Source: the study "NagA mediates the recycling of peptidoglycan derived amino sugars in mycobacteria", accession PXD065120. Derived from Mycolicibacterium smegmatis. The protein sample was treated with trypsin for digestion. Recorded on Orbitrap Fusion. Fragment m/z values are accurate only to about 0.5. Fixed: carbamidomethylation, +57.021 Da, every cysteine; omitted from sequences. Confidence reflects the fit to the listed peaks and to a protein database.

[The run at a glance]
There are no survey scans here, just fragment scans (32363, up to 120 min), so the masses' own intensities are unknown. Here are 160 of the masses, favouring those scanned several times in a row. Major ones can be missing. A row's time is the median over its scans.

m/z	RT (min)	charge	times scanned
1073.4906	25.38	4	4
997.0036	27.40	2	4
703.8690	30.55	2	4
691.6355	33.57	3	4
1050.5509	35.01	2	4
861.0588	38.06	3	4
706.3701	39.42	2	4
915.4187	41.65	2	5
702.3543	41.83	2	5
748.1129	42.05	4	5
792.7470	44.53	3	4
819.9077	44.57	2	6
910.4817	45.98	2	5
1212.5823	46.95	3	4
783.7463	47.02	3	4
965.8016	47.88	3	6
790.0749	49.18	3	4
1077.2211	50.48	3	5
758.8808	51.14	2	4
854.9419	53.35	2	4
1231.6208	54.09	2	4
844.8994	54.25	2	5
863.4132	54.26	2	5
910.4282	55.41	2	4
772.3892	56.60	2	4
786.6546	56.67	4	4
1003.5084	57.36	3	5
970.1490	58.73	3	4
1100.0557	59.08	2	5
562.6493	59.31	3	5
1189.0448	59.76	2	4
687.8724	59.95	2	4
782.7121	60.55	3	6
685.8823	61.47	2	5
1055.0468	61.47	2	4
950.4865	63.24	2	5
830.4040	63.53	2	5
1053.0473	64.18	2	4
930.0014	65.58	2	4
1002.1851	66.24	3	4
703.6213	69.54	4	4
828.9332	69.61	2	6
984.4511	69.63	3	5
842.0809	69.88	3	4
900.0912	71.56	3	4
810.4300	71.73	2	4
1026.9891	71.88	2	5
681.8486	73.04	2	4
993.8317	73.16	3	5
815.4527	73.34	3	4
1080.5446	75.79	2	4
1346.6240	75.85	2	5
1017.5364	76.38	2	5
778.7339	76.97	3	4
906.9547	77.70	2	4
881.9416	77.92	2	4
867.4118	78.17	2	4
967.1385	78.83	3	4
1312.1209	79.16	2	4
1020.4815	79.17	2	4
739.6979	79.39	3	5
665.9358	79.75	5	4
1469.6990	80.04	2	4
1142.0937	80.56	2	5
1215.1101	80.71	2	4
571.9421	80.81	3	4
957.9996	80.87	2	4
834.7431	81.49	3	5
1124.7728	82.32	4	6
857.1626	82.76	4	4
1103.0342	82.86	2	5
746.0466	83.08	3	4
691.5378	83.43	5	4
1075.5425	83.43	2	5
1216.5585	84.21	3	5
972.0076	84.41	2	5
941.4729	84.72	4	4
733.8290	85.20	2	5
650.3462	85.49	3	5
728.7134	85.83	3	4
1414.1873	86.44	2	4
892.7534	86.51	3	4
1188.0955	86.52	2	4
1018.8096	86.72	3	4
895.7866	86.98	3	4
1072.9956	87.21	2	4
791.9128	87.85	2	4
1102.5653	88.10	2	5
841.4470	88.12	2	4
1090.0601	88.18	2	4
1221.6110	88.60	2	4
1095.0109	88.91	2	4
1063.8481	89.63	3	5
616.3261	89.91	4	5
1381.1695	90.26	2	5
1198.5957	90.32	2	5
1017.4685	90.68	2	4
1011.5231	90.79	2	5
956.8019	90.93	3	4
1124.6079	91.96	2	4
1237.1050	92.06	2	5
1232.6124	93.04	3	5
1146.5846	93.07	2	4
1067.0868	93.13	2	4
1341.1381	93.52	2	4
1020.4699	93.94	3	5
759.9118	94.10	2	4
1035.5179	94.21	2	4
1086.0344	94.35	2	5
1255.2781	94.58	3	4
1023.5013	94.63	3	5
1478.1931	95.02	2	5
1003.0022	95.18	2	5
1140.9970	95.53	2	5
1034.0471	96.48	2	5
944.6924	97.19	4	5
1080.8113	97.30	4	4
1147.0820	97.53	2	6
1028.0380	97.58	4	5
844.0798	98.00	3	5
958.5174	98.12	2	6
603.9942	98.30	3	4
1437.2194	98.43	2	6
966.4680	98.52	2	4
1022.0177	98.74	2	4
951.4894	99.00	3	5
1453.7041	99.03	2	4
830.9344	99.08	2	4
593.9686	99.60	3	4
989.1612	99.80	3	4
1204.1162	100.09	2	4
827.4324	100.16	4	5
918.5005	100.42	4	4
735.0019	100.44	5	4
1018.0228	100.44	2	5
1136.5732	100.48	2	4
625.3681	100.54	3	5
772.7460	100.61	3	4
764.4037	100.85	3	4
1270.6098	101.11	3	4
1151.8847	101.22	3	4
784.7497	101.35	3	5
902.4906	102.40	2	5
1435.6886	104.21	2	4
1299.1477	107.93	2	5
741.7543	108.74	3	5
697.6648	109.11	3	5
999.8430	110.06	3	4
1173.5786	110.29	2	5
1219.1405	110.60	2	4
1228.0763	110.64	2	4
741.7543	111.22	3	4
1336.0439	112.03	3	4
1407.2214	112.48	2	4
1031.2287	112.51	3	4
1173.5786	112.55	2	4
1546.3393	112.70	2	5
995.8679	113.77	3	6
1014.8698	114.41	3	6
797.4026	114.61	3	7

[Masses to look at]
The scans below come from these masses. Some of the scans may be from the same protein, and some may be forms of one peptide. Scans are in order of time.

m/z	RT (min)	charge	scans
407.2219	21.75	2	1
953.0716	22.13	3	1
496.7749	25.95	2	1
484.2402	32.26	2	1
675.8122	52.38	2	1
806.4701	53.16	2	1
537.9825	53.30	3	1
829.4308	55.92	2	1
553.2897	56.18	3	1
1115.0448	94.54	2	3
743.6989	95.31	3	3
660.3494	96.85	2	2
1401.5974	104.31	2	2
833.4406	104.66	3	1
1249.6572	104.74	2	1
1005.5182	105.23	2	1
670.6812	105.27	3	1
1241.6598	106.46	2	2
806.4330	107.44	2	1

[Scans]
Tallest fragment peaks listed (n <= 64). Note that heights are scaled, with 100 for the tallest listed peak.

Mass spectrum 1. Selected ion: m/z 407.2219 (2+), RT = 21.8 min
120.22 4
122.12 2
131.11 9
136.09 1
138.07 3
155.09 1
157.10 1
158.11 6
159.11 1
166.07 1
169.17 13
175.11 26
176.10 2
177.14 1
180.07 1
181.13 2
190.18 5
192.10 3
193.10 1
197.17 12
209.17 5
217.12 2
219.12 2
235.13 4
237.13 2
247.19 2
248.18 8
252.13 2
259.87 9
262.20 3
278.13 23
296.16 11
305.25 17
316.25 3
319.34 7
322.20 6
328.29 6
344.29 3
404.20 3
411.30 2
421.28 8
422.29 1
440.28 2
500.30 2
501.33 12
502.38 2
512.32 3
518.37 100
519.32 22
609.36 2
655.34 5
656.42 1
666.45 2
Putative peptide: SAHPVFR [near certain, 99%]
From: Glycogen debranching enzyme GlgX (glgX, I7GFV2)
Assignments: 175.11 y1, 322.20 y2, 421.28 y3, 518.37 y4, 259.87 y4²⁺, 655.34 y5, 328.29 y5²⁺, 296.16 b3, 197.17 b4²⁺, 158.11 y1-NH3, 305.25 y2-NH3, 404.20 y3-NH3, 500.30 y4-H2O, 501.33 y4-NH3, 278.13 b3-H2O, 131.11 a2, 120.22 imm. F, 422.29 y3 isotope, 502.38 y4-NH3 isotope, 519.32 y4 isotope, 656.42 y5 isotope

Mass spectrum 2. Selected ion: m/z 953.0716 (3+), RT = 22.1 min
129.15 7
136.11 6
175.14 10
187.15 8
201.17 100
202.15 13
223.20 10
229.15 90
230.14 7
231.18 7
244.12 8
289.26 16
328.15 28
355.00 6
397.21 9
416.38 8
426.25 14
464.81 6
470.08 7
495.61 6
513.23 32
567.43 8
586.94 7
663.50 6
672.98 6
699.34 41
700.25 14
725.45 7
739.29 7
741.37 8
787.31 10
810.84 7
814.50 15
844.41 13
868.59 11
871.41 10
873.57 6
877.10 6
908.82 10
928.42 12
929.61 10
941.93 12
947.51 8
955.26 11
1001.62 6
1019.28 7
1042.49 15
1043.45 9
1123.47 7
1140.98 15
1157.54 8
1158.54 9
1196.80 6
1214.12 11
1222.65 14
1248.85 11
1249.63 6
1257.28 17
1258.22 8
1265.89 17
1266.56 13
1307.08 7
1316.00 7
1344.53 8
Putative peptide: DLVSYNEKHNEANGEDNNDGESHNR [near certain, 99%]
From: Glycogen debranching enzyme GlgX (glgX, I7GFV2)
Assignments: 175.14 y1, 289.26 y2, 426.25 y3, 513.23 y4, 699.34 y6, 814.50 y7, 928.42 y8, 464.81 y8²⁺, 1042.49 y9, 1157.54 y10, 955.26 y17²⁺, 1265.89 y22²⁺, 844.41 y22³⁺, 229.15 b2, 328.15 b3, 397.21 b4-H2O, 201.17 a2, 908.82 b16²⁺ or y24-H2O³⁺, 136.11 imm. Y, 700.25 y6 isotope, 1043.45 y9 isotope

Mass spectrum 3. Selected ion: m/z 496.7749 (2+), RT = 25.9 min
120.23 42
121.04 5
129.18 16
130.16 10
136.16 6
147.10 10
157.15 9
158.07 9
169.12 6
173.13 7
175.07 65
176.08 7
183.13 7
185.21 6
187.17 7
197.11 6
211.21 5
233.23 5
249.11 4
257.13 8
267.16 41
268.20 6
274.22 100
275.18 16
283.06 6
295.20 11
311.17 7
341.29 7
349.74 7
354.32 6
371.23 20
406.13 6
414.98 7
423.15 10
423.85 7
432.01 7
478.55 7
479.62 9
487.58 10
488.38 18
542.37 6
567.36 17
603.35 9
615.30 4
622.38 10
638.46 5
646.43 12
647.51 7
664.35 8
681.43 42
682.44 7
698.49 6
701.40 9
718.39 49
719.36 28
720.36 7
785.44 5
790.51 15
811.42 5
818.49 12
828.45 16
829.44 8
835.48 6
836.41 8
Putative peptide: FFNGRPVR [near certain, 99%]
From: Glycogen debranching enzyme GlgX (glgX, I7GFV2)
Assignments: 175.07 y1, 274.22 y2, 371.23 y3, 698.49 y6, 349.74 y6²⁺, 295.20 b2, 622.38 b5, 818.49 b7, 157.15 y1-H2O, 158.07 y1-NH3, 257.13 y2-NH3, 354.32 y3-NH3, 567.36 y5-NH3, 681.43 y6-NH3, 828.45 y7-NH3, 701.40 b6-H2O, 267.16 a2, 790.51 a7, 682.44 y6-NH3 isotope, 829.44 y7-NH3 isotope

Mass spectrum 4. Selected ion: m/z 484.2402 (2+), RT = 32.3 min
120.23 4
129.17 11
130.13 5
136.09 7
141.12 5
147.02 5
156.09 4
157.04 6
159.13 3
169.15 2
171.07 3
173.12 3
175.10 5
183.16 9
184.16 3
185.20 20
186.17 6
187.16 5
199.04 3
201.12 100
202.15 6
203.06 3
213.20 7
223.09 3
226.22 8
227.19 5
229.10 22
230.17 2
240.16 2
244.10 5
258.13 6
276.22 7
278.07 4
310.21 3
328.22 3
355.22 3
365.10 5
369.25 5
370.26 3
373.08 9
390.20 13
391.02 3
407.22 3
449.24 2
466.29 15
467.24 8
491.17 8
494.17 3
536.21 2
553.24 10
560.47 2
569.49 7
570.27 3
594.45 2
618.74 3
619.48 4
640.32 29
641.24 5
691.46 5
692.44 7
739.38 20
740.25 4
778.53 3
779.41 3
Putative peptide: DLVSYNEK [near certain, 99%]
From: Glycogen debranching enzyme GlgX (glgX, I7GFV2)
Assignments: 276.22 y2, 390.20 y3, 553.24 y4, 640.32 y5, 739.38 y6, 229.10 b2, 328.22 b3, 692.44 b6, 129.17 y1-H2O, 258.13 y2-H2O, 536.21 y4-NH3, 310.21 b3-H2O, 201.12 a2, 136.09 imm. Y, 391.02 y3 isotope, 641.24 y5 isotope, 740.25 y6 isotope

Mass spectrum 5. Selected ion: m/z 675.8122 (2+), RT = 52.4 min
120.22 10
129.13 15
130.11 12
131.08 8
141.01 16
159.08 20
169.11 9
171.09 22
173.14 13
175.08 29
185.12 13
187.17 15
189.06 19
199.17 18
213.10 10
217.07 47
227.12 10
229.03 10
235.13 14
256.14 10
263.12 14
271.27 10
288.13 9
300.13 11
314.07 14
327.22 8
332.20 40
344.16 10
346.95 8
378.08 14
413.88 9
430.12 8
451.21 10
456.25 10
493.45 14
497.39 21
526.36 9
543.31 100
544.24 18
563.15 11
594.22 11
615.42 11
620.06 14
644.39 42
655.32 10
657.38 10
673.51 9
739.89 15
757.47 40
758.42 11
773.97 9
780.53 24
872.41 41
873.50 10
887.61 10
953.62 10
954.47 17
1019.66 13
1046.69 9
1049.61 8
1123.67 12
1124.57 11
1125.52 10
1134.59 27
Putative peptide: TDDFDLTPAAER [near certain, 99%]
From: Probable S-adenosylmethionine-dependent methyltransferase MSMEG_2350/MSMEI_2290 (MSMEG_2350, A0QUV5)
Assignments: 175.08 y1, 543.31 y5, 644.39 y6, 757.47 y7, 872.41 y8, 1019.66 y9, 1134.59 y10, 217.07 b2, 332.20 b3, 594.22 b5, 199.17 b2-H2O, 314.07 b3-H2O, 189.06 a2, 451.21 a4, 120.22 imm. F, 544.24 y5 isotope, 758.42 y7 isotope, 873.50 y8 isotope

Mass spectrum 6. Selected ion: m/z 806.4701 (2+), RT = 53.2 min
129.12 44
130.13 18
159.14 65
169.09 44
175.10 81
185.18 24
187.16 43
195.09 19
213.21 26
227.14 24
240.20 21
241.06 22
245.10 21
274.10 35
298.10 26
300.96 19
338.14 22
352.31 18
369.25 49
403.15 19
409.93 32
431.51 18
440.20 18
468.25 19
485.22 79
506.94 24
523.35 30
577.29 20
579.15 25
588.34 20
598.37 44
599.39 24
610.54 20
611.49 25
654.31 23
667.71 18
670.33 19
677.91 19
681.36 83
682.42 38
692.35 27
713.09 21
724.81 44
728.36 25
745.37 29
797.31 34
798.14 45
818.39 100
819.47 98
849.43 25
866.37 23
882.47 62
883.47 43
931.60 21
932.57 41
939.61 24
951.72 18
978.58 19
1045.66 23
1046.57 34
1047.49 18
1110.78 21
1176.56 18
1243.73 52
Putative peptide: VLRPGGVFLVSTPNR [very likely, 90%]
From: Probable S-adenosylmethionine-dependent methyltransferase MSMEG_2350/MSMEI_2290 (MSMEG_2350, A0QUV5)
Assignments: 175.10 y1, 1243.73 y12, 213.21 b2, 369.25 b3, 523.35 b5, 939.61 b9, 195.09 b2-H2O, 352.31 b3-NH3, 185.18 a2, 797.31 parent-H2O²⁺

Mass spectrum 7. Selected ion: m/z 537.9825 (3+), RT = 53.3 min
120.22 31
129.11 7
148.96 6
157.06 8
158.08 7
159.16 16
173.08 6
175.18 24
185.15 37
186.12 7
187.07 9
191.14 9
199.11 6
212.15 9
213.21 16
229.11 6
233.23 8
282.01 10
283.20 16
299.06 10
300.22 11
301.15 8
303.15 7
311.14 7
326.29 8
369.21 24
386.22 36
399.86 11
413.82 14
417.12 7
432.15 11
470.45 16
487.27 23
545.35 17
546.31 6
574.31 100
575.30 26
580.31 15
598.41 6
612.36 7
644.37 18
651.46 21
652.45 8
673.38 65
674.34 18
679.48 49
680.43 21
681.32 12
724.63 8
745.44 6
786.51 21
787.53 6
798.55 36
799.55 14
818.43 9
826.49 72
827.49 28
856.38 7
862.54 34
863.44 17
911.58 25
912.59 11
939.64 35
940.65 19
Same neutral mass as scan 6, at another charge and at about the same time. Recurring here: that scan's b2, b9 and y1.
Putative peptide: VLRPGGVFLVSTPNR [near certain, 99%]
From: Probable S-adenosylmethionine-dependent methyltransferase MSMEG_2350/MSMEI_2290 (MSMEG_2350, A0QUV5)
Assignments: 175.18 y1, 386.22 y3, 487.27 y4, 574.31 y5, 673.38 y6, 786.51 y7, 545.35 y10²⁺, 213.21 b2, 580.31 b6, 679.48 b7, 826.49 b8, 413.82 b8²⁺, 939.64 b9, 470.45 b9²⁺, 185.15 a2, 369.21 b3 or y3-NH3, 120.22 imm. F, 575.30 y5 isotope, 674.34 y6 isotope, 680.43 b7 isotope, 787.53 y7 isotope, 827.49 b8 isotope, 940.65 b9 isotope

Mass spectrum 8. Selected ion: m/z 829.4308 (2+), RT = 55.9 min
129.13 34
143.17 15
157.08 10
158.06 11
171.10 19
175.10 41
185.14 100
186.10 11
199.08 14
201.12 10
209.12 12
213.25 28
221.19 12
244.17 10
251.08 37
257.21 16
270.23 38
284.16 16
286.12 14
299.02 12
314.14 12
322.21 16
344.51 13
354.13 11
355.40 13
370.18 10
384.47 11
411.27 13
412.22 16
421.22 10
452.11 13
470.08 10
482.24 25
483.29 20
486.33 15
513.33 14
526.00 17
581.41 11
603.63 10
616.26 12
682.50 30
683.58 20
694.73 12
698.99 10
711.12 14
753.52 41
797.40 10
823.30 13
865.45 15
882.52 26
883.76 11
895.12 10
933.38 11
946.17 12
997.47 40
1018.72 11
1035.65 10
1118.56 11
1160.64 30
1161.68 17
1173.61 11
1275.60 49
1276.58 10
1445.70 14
Putative peptide: VIGLDYDEATVAHVR [near certain, 99%]
From: Probable S-adenosylmethionine-dependent methyltransferase MSMEG_2350/MSMEI_2290 (MSMEG_2350, A0QUV5)
Assignments: 175.10 y1, 411.27 y3, 482.24 y4, 581.41 y5, 682.50 y6, 753.52 y7, 882.52 y8, 997.47 y9, 1160.64 y10, 1275.60 y11, 1445.70 y13, 213.25 b2, 270.23 b3, 157.08 y1-H2O, 257.21 y2-NH3, 865.45 y8-NH3, 185.14 a2, 355.40 a4, 1161.68 y10 isotope, 1276.58 y11 isotope

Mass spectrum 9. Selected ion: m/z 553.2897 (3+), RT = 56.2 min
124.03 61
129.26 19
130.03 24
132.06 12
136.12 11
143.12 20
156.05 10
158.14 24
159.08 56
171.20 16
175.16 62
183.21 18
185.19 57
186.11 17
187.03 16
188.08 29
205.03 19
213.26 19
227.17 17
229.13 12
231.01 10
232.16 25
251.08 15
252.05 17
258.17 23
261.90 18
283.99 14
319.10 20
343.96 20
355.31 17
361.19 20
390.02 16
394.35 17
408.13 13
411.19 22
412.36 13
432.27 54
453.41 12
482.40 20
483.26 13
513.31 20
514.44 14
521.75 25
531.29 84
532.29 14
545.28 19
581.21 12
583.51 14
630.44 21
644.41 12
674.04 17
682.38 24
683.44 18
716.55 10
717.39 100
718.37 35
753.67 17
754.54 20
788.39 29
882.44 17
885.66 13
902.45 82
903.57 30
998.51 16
The same neutral mass as scan 8, at another charge and at about the same time. Shared peaks include that scan's b2, y1, y3, y4, y6 and y8.
Putative peptide: VIGLDYDEATVAHVR [near certain, 99%]
From: Probable S-adenosylmethionine-dependent methyltransferase MSMEG_2350/MSMEI_2290 (MSMEG_2350, A0QUV5)
Assignments: 175.16 y1, 411.19 y3, 482.40 y4, 682.38 y6, 882.44 y8, 213.26 b2, 453.41 b8²⁺, 185.19 a2, 252.05 y7³⁺ or b3-H2O, 581.21 y5 or y10²⁺, 136.12 imm. Y

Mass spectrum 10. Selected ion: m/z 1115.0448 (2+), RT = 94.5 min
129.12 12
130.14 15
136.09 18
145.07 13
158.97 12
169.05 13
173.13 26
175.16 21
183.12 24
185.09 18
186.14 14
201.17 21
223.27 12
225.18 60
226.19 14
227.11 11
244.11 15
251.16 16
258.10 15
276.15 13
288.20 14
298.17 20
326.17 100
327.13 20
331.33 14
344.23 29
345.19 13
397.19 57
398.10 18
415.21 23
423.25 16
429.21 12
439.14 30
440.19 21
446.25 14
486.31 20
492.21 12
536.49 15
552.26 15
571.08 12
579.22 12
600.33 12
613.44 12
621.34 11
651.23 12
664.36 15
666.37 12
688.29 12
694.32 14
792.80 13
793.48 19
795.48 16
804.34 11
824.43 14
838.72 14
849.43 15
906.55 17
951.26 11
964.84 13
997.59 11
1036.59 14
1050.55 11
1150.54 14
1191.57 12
Putative peptide: WDHIQDVGDISQFELDAIK [very likely, 90%]
From: Inorganic pyrophosphatase (ppa, A0R597)
Assignments: 331.33 y3, 446.25 y4, 688.29 y6, 1050.55 y9, 439.14 b3, 552.26 b4, 795.48 b6, 951.26 b8, 129.12 y1-H2O, 130.14 y1-NH3, 429.21 y4-NH3

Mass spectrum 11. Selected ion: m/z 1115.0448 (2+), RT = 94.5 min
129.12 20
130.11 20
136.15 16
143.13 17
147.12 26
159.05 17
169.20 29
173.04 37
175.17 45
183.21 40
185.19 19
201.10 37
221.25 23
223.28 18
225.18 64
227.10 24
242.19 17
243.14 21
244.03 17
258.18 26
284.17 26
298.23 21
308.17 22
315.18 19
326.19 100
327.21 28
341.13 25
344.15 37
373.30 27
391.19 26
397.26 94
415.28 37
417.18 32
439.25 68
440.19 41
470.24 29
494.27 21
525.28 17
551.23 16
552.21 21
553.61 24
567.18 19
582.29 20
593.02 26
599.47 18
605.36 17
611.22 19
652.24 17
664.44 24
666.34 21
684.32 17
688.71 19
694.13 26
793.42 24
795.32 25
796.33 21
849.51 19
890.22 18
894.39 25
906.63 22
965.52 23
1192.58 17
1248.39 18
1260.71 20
Same precursor as scan 10 and at about the same time. Shared peaks include scan 10's b3, b4 and b6.
Putative peptide: WDHIQDVGDISQFELDAIK [very likely, 90%]
From: Inorganic pyrophosphatase (ppa, A0R597)
Assignments: 147.12 y1, 582.29 y10²⁺, 439.25 b3, 552.21 b4, 795.32 b6, 894.39 b7, 129.12 y1-H2O, 130.11 y1-NH3, 242.19 y2-H2O, 243.14 y2-NH3, 1260.71 y11-H2O, 284.17 b2-H2O, 652.24 a5

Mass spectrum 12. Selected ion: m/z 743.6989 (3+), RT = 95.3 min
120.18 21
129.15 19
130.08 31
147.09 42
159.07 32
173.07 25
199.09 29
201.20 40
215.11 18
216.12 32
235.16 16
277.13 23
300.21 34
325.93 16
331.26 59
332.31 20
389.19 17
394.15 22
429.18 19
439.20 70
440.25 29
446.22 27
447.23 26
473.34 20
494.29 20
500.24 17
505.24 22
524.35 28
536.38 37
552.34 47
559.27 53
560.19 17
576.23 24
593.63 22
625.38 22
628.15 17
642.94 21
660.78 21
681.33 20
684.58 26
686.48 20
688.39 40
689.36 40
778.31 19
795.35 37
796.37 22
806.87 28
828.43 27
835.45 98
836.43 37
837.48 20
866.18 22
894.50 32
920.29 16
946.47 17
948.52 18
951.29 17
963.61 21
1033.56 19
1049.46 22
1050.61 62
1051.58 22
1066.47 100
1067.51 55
The same neutral mass as scan 10, at another charge. The peaks in common include that scan's b3, b4, b6, y3, y4, y6 and y9.
Putative peptide: WDHIQDVGDISQFELDAIK [near certain, 99%]
From: Inorganic pyrophosphatase (ppa, A0R597)
Assignments: 147.09 y1, 331.26 y3, 446.22 y4, 559.27 y5, 688.39 y6, 835.45 y7, 963.61 y8, 1050.61 y9, 439.20 b3, 552.34 b4, 795.35 b6, 894.50 b7, 1066.47 b9, 129.15 y1-H2O, 946.47 y8-NH3, 778.31 b6-NH3, 1049.46 b9-NH3, 120.18 imm. F, 159.07 imm. W, 440.25 b3 isotope, 560.19 y5 isotope, 796.37 b6 isotope, 836.43 y7 isotope, 1051.58 y9 isotope, 1067.51 b9 isotope

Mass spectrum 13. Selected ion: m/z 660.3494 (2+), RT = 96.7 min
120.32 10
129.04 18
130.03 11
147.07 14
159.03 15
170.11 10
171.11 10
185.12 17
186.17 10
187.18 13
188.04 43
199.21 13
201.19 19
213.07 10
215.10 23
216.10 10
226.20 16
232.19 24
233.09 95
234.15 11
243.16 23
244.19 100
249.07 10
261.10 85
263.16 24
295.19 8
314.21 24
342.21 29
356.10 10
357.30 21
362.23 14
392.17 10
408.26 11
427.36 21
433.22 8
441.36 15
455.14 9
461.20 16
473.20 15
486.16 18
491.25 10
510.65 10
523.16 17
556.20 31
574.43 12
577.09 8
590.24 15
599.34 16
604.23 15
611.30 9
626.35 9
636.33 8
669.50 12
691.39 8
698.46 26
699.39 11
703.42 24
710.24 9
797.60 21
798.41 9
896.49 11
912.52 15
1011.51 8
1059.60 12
Putative peptide: MEFDVVIEIPK [near certain, 99%]
From: Inorganic pyrophosphatase (ppa, A0R597)
Assignments: 147.07 y1, 244.19 y2, 357.30 y3, 486.16 y4, 599.34 y5, 698.46 y6, 797.60 y7, 912.52 y8, 1059.60 y9, 261.10 b2, 408.26 b3, 523.16 b4, 226.20 y2-H2O, 243.16 b2-H2O, 604.23 b5-H2O, 233.09 a2, 699.39 y6 isotope, 798.41 y7 isotope

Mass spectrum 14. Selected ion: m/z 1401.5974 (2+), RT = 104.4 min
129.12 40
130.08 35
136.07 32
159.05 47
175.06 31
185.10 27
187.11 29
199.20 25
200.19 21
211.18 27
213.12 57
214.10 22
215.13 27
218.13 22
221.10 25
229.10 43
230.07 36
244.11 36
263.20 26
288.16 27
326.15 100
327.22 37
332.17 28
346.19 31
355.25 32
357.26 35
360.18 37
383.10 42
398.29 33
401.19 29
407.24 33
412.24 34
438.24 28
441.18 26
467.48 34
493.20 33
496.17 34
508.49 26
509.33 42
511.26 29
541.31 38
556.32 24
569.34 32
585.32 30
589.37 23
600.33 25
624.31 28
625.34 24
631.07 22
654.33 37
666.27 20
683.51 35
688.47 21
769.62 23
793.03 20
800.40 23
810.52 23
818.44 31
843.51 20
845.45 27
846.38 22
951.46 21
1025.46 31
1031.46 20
Putative peptide: LPDIGWYAPDGSEMTDEDWDAGYAK [very likely, 90%]
From: Glycogen debranching enzyme GlgX (glgX, I7GFV2)
Assignments: 218.13 y2, 438.24 y4, 509.33 y5, 624.31 y6, 810.52 y7, 211.18 b2, 326.15 b3, 496.17 b5, 845.45 b7, 129.12 y1-H2O, 136.07 imm. Y, 159.05 imm. W

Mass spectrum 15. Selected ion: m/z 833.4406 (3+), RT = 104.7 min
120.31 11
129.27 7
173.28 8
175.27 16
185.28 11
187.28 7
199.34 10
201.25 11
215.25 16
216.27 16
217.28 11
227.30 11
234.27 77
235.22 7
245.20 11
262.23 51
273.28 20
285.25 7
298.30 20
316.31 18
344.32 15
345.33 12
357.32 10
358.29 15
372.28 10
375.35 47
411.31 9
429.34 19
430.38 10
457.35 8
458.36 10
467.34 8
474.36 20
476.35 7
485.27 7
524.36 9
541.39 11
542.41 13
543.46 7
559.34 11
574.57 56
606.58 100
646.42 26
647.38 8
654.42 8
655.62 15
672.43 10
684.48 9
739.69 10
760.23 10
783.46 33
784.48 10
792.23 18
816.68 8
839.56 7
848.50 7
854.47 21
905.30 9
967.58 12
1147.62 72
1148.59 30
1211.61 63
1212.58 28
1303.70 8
Putative peptide: NFITTLLLSQGVPM(ox)LAHGDELGR [near certain, 99%]
From: Glycogen debranching enzyme GlgX (glgX, I7GFV2)
Assignments: 175.27 y1, 345.33 y3, 173.28 y3²⁺, 474.36 y4, 646.42 y6, 783.46 y7, 854.47 y8, 967.58 y9, 1211.61 y11, 606.58 y11²⁺, 684.48 y13²⁺, 792.23 y15²⁺, 848.50 y16²⁺, 905.30 y17²⁺, 262.23 b2, 375.35 b3, 476.35 b4, 215.25 y2-NH3, 457.35 y4-NH3, 739.69 y14-H2O²⁺, 839.56 y16-H2O²⁺, 245.20 b2-NH3, 357.32 b3-H2O, 358.29 b3-NH3, 458.36 b4-H2O, 559.34 b5-H2O, 672.43 b6-H2O, 234.27 a2, 120.31 imm. F, 647.38 y6 isotope, 784.48 y7 isotope, 1212.58 y11 isotope

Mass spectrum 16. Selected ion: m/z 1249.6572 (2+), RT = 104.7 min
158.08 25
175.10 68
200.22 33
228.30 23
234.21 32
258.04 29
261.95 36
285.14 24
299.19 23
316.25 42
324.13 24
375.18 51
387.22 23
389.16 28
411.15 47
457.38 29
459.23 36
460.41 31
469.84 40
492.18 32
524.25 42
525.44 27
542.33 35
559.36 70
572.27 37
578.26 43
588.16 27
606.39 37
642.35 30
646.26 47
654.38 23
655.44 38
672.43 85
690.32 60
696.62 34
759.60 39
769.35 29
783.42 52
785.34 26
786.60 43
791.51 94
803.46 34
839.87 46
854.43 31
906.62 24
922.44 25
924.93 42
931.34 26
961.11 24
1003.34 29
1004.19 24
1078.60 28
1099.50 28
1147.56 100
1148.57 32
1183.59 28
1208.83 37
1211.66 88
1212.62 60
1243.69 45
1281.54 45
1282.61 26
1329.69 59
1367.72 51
The same neutral mass as scan 15, in a different charge state and at about the same time. Shared peaks include that scan's b2, b3, y1, y6, y7, y8, y11 and y11²⁺.
Putative peptide: NFITTLLLSQGVPM(ox)LAHGDELGR [near certain, 99%]
From: Glycogen debranching enzyme GlgX (glgX, I7GFV2)
Assignments: 175.10 y1, 646.26 y6, 783.42 y7, 854.43 y8, 1211.66 y11, 606.39 y11²⁺, 1367.72 y13, 261.95 b2, 375.18 b3, 690.32 b6, 803.46 b7, 158.08 y1-NH3, 1183.59 y22-H2O²⁺, 459.23 b4-NH3, 559.36 b5-H2O, 672.43 b6-H2O, 785.34 b7-H2O, 234.21 a2, 1212.62 y11 isotope

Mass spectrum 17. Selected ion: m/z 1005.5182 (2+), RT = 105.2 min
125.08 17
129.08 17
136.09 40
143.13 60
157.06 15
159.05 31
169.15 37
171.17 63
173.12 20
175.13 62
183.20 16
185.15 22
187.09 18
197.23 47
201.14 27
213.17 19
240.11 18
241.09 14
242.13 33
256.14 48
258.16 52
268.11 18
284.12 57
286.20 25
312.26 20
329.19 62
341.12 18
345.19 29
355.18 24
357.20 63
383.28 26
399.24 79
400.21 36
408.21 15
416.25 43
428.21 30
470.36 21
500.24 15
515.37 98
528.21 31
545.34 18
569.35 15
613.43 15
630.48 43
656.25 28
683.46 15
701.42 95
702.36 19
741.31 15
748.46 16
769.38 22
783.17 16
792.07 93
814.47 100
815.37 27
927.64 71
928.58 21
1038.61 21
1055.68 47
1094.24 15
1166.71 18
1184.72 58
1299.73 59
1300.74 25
Putative peptide: AVADAPWDEQLLADVAAVR [near certain, 99%]
From: Probable S-adenosylmethionine-dependent methyltransferase MSMEG_2350/MSMEI_2290 (MSMEG_2350, A0QUV5)
Assignments: 175.13 y1, 345.19 y3, 416.25 y4, 515.37 y5, 630.48 y6, 701.42 y7, 814.47 y8, 927.64 y9, 1055.68 y10, 528.21 y10²⁺, 1184.72 y11, 1299.73 y12, 792.07 y14²⁺, 171.17 b2, 242.13 b3, 357.20 b4, 428.21 b5, 157.06 y1-H2O, 256.14 y2-H2O, 613.43 y6-NH3, 1038.61 y10-NH3, 1166.71 y11-H2O, 143.13 a2, 329.19 a4, 683.46 y7-H2O or a7, 159.05 imm. W, 702.36 y7 isotope, 815.37 y8 isotope, 928.58 y9 isotope, 1300.74 y12 isotope

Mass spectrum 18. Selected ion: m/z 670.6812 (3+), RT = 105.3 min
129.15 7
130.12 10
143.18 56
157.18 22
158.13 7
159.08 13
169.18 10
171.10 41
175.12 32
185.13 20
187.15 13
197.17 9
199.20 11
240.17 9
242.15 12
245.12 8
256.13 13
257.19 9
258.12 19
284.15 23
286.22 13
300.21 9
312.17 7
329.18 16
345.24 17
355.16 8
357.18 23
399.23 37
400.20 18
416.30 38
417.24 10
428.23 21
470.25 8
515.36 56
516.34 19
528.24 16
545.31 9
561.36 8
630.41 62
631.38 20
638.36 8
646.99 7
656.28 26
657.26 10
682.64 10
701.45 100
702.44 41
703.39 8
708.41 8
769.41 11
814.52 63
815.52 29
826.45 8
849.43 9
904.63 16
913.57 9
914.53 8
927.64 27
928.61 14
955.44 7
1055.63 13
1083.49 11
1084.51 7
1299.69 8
The same neutral mass as scan 17, in a different charge state and at about the same time. Recurring here: scan 17's y5, y6, y7, y8, y9, y10, y10²⁺ and y12.
Putative peptide: AVADAPWDEQLLADVAAVR [near certain, 99%]
From: Probable S-adenosylmethionine-dependent methyltransferase MSMEG_2350/MSMEI_2290 (MSMEG_2350, A0QUV5)
Assignments: 175.12 y1, 345.24 y3, 416.30 y4, 515.36 y5, 630.41 y6, 701.45 y7, 814.52 y8, 927.64 y9, 1055.63 y10, 528.24 y10²⁺, 1299.69 y12, 171.10 b2, 242.15 b3, 357.18 b4, 428.23 b5, 826.45 b8, 955.44 b9, 1083.49 b10, 157.18 y1-H2O, 256.13 y2-H2O, 399.23 y4-NH3, 143.18 a2, 329.18 a4, 159.08 imm. W, 417.24 y4 isotope, 516.34 y5 isotope, 631.38 y6 isotope, 702.44 y7 isotope, 815.52 y8 isotope, 928.61 y9 isotope, 1084.51 b10 isotope

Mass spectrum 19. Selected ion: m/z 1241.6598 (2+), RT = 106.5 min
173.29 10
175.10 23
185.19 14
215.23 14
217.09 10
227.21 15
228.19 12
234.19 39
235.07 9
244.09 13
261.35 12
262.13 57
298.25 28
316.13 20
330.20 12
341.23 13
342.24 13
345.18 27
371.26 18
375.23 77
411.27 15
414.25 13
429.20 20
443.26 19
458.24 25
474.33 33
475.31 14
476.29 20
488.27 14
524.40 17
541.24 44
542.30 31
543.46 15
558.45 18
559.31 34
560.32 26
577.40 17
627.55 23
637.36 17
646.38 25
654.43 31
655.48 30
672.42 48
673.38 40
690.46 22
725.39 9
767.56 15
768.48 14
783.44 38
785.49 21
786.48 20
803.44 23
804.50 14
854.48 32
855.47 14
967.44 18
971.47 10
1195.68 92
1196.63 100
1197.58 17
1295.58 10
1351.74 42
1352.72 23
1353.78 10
Relative to scan 16, the neutral mass is about 15.99 Da lighter. Shared peaks include that scan's b2, b3, b6, b7, y1, y6, y7 and y8. Shifted by that mass: scan 16's y11 to 1195.68, y13 to 1351.74.
Putative peptide: NFITTLLLSQGVPMLAHGDELGR [near certain, 99%]
From: Glycogen debranching enzyme GlgX (glgX, I7GFV2)
Assignments: 175.10 y1, 345.18 y3, 474.33 y4, 646.38 y6, 783.44 y7, 854.48 y8, 967.44 y9, 1195.68 y11, 1351.74 y13, 262.13 b2, 375.23 b3, 476.29 b4, 577.40 b5, 690.46 b6, 803.44 b7, 215.23 y2-NH3, 244.09 b2-H2O, 458.24 b4-H2O, 559.31 b5-H2O, 672.42 b6-H2O, 785.49 b7-H2O, 234.19 a2, 475.31 y4 isotope, 804.50 b7 isotope, 855.47 y8 isotope, 1352.72 y13 isotope

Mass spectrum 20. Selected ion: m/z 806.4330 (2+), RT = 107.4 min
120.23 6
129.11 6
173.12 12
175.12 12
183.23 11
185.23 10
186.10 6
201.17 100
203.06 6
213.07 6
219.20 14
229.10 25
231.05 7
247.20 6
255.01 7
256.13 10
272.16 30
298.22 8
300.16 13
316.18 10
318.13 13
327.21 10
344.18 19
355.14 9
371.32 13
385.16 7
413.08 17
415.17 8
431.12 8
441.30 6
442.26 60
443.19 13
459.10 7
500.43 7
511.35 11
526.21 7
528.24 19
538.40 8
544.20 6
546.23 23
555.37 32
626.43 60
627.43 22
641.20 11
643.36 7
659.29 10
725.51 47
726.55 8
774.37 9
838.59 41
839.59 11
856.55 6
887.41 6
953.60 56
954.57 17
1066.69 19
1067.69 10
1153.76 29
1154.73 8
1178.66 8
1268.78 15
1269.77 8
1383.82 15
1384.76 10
Putative peptide: DIDDSLDLVAIAVRP [near certain, 99%]
From: Probable S-adenosylmethionine-dependent methyltransferase MSMEG_2350/MSMEI_2290 (MSMEG_2350, A0QUV5)
Assignments: 272.16 y2, 371.32 y3, 442.26 y4, 555.37 y5, 626.43 y6, 725.51 y7, 838.59 y8, 953.60 y9, 1066.69 y10, 1153.76 y11, 1268.78 y12, 1383.82 y13, 229.10 b2, 344.18 b3, 459.10 b4, 546.23 b5, 659.29 b6, 774.37 b7, 887.41 b8, 538.40 y5-NH3, 441.30 b4-H2O, 528.24 b5-H2O, 641.20 b6-H2O, 201.17 a2, 316.18 a3, 431.12 a4, 443.19 y4 isotope, 627.43 y6 isotope, 726.55 y7 isotope, 839.59 y8 isotope, 954.57 y9 isotope, 1067.69 y10 isotope, 1154.73 y11 isotope, 1269.77 y12 isotope, 1384.76 y13 isotope

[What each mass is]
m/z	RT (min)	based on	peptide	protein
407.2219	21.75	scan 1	SAHPVFR	glgX
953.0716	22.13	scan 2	DLVSYNEKHNEANGEDNNDGESHNR	glgX
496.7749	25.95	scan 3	FFNGRPVR	glgX
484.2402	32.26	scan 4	DLVSYNEK	glgX
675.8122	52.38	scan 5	TDDFDLTPAAER	MSMEG_2350
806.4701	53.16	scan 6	VLRPGGVFLVSTPNR	MSMEG_2350
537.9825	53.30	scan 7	VLRPGGVFLVSTPNR	MSMEG_2350
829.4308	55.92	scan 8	VIGLDYDEATVAHVR	MSMEG_2350
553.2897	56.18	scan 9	VIGLDYDEATVAHVR	MSMEG_2350
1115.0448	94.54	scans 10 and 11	WDHIQDVGDISQFELDAIK	ppa
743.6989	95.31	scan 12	WDHIQDVGDISQFELDAIK	ppa
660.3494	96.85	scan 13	MEFDVVIEIPK	ppa
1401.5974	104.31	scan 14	LPDIGWYAPDGSEMTDEDWDAGYAK	glgX
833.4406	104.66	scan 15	NFITTLLLSQGVPM(ox)LAHGDELGR	glgX
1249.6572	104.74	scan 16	NFITTLLLSQGVPM(ox)LAHGDELGR	glgX
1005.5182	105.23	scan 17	AVADAPWDEQLLADVAAVR	MSMEG_2350
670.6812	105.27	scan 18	AVADAPWDEQLLADVAAVR	MSMEG_2350
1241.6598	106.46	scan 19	NFITTLLLSQGVPMLAHGDELGR	glgX
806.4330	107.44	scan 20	DIDDSLDLVAIAVRP	MSMEG_2350

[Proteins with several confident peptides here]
- Scans 1, 2, 3, 4, 14, 15, 16 and 19: 6 peptides of Glycogen debranching enzyme GlgX (glgX, I7GFV2). These scans cover residues 461-485, 510-532, 571-577, 581-588 and 595-619 of its 705 residues.
- Scans 5, 6, 7, 8, 9, 17, 18 and 20: 5 peptides of Probable S-adenosylmethionine-dependent methyltransferase MSMEG_2350/MSMEI_2290 (MSMEG_2350, A0QUV5). These scans cover residues 70-84, 132-146 and 212-257 of its 257 residues.
- Scans 10, 11, 12 and 13: 2 peptides of Inorganic pyrophosphatase (ppa, A0R597). These scans cover residues 1-11 and 102-120 of its 162 residues.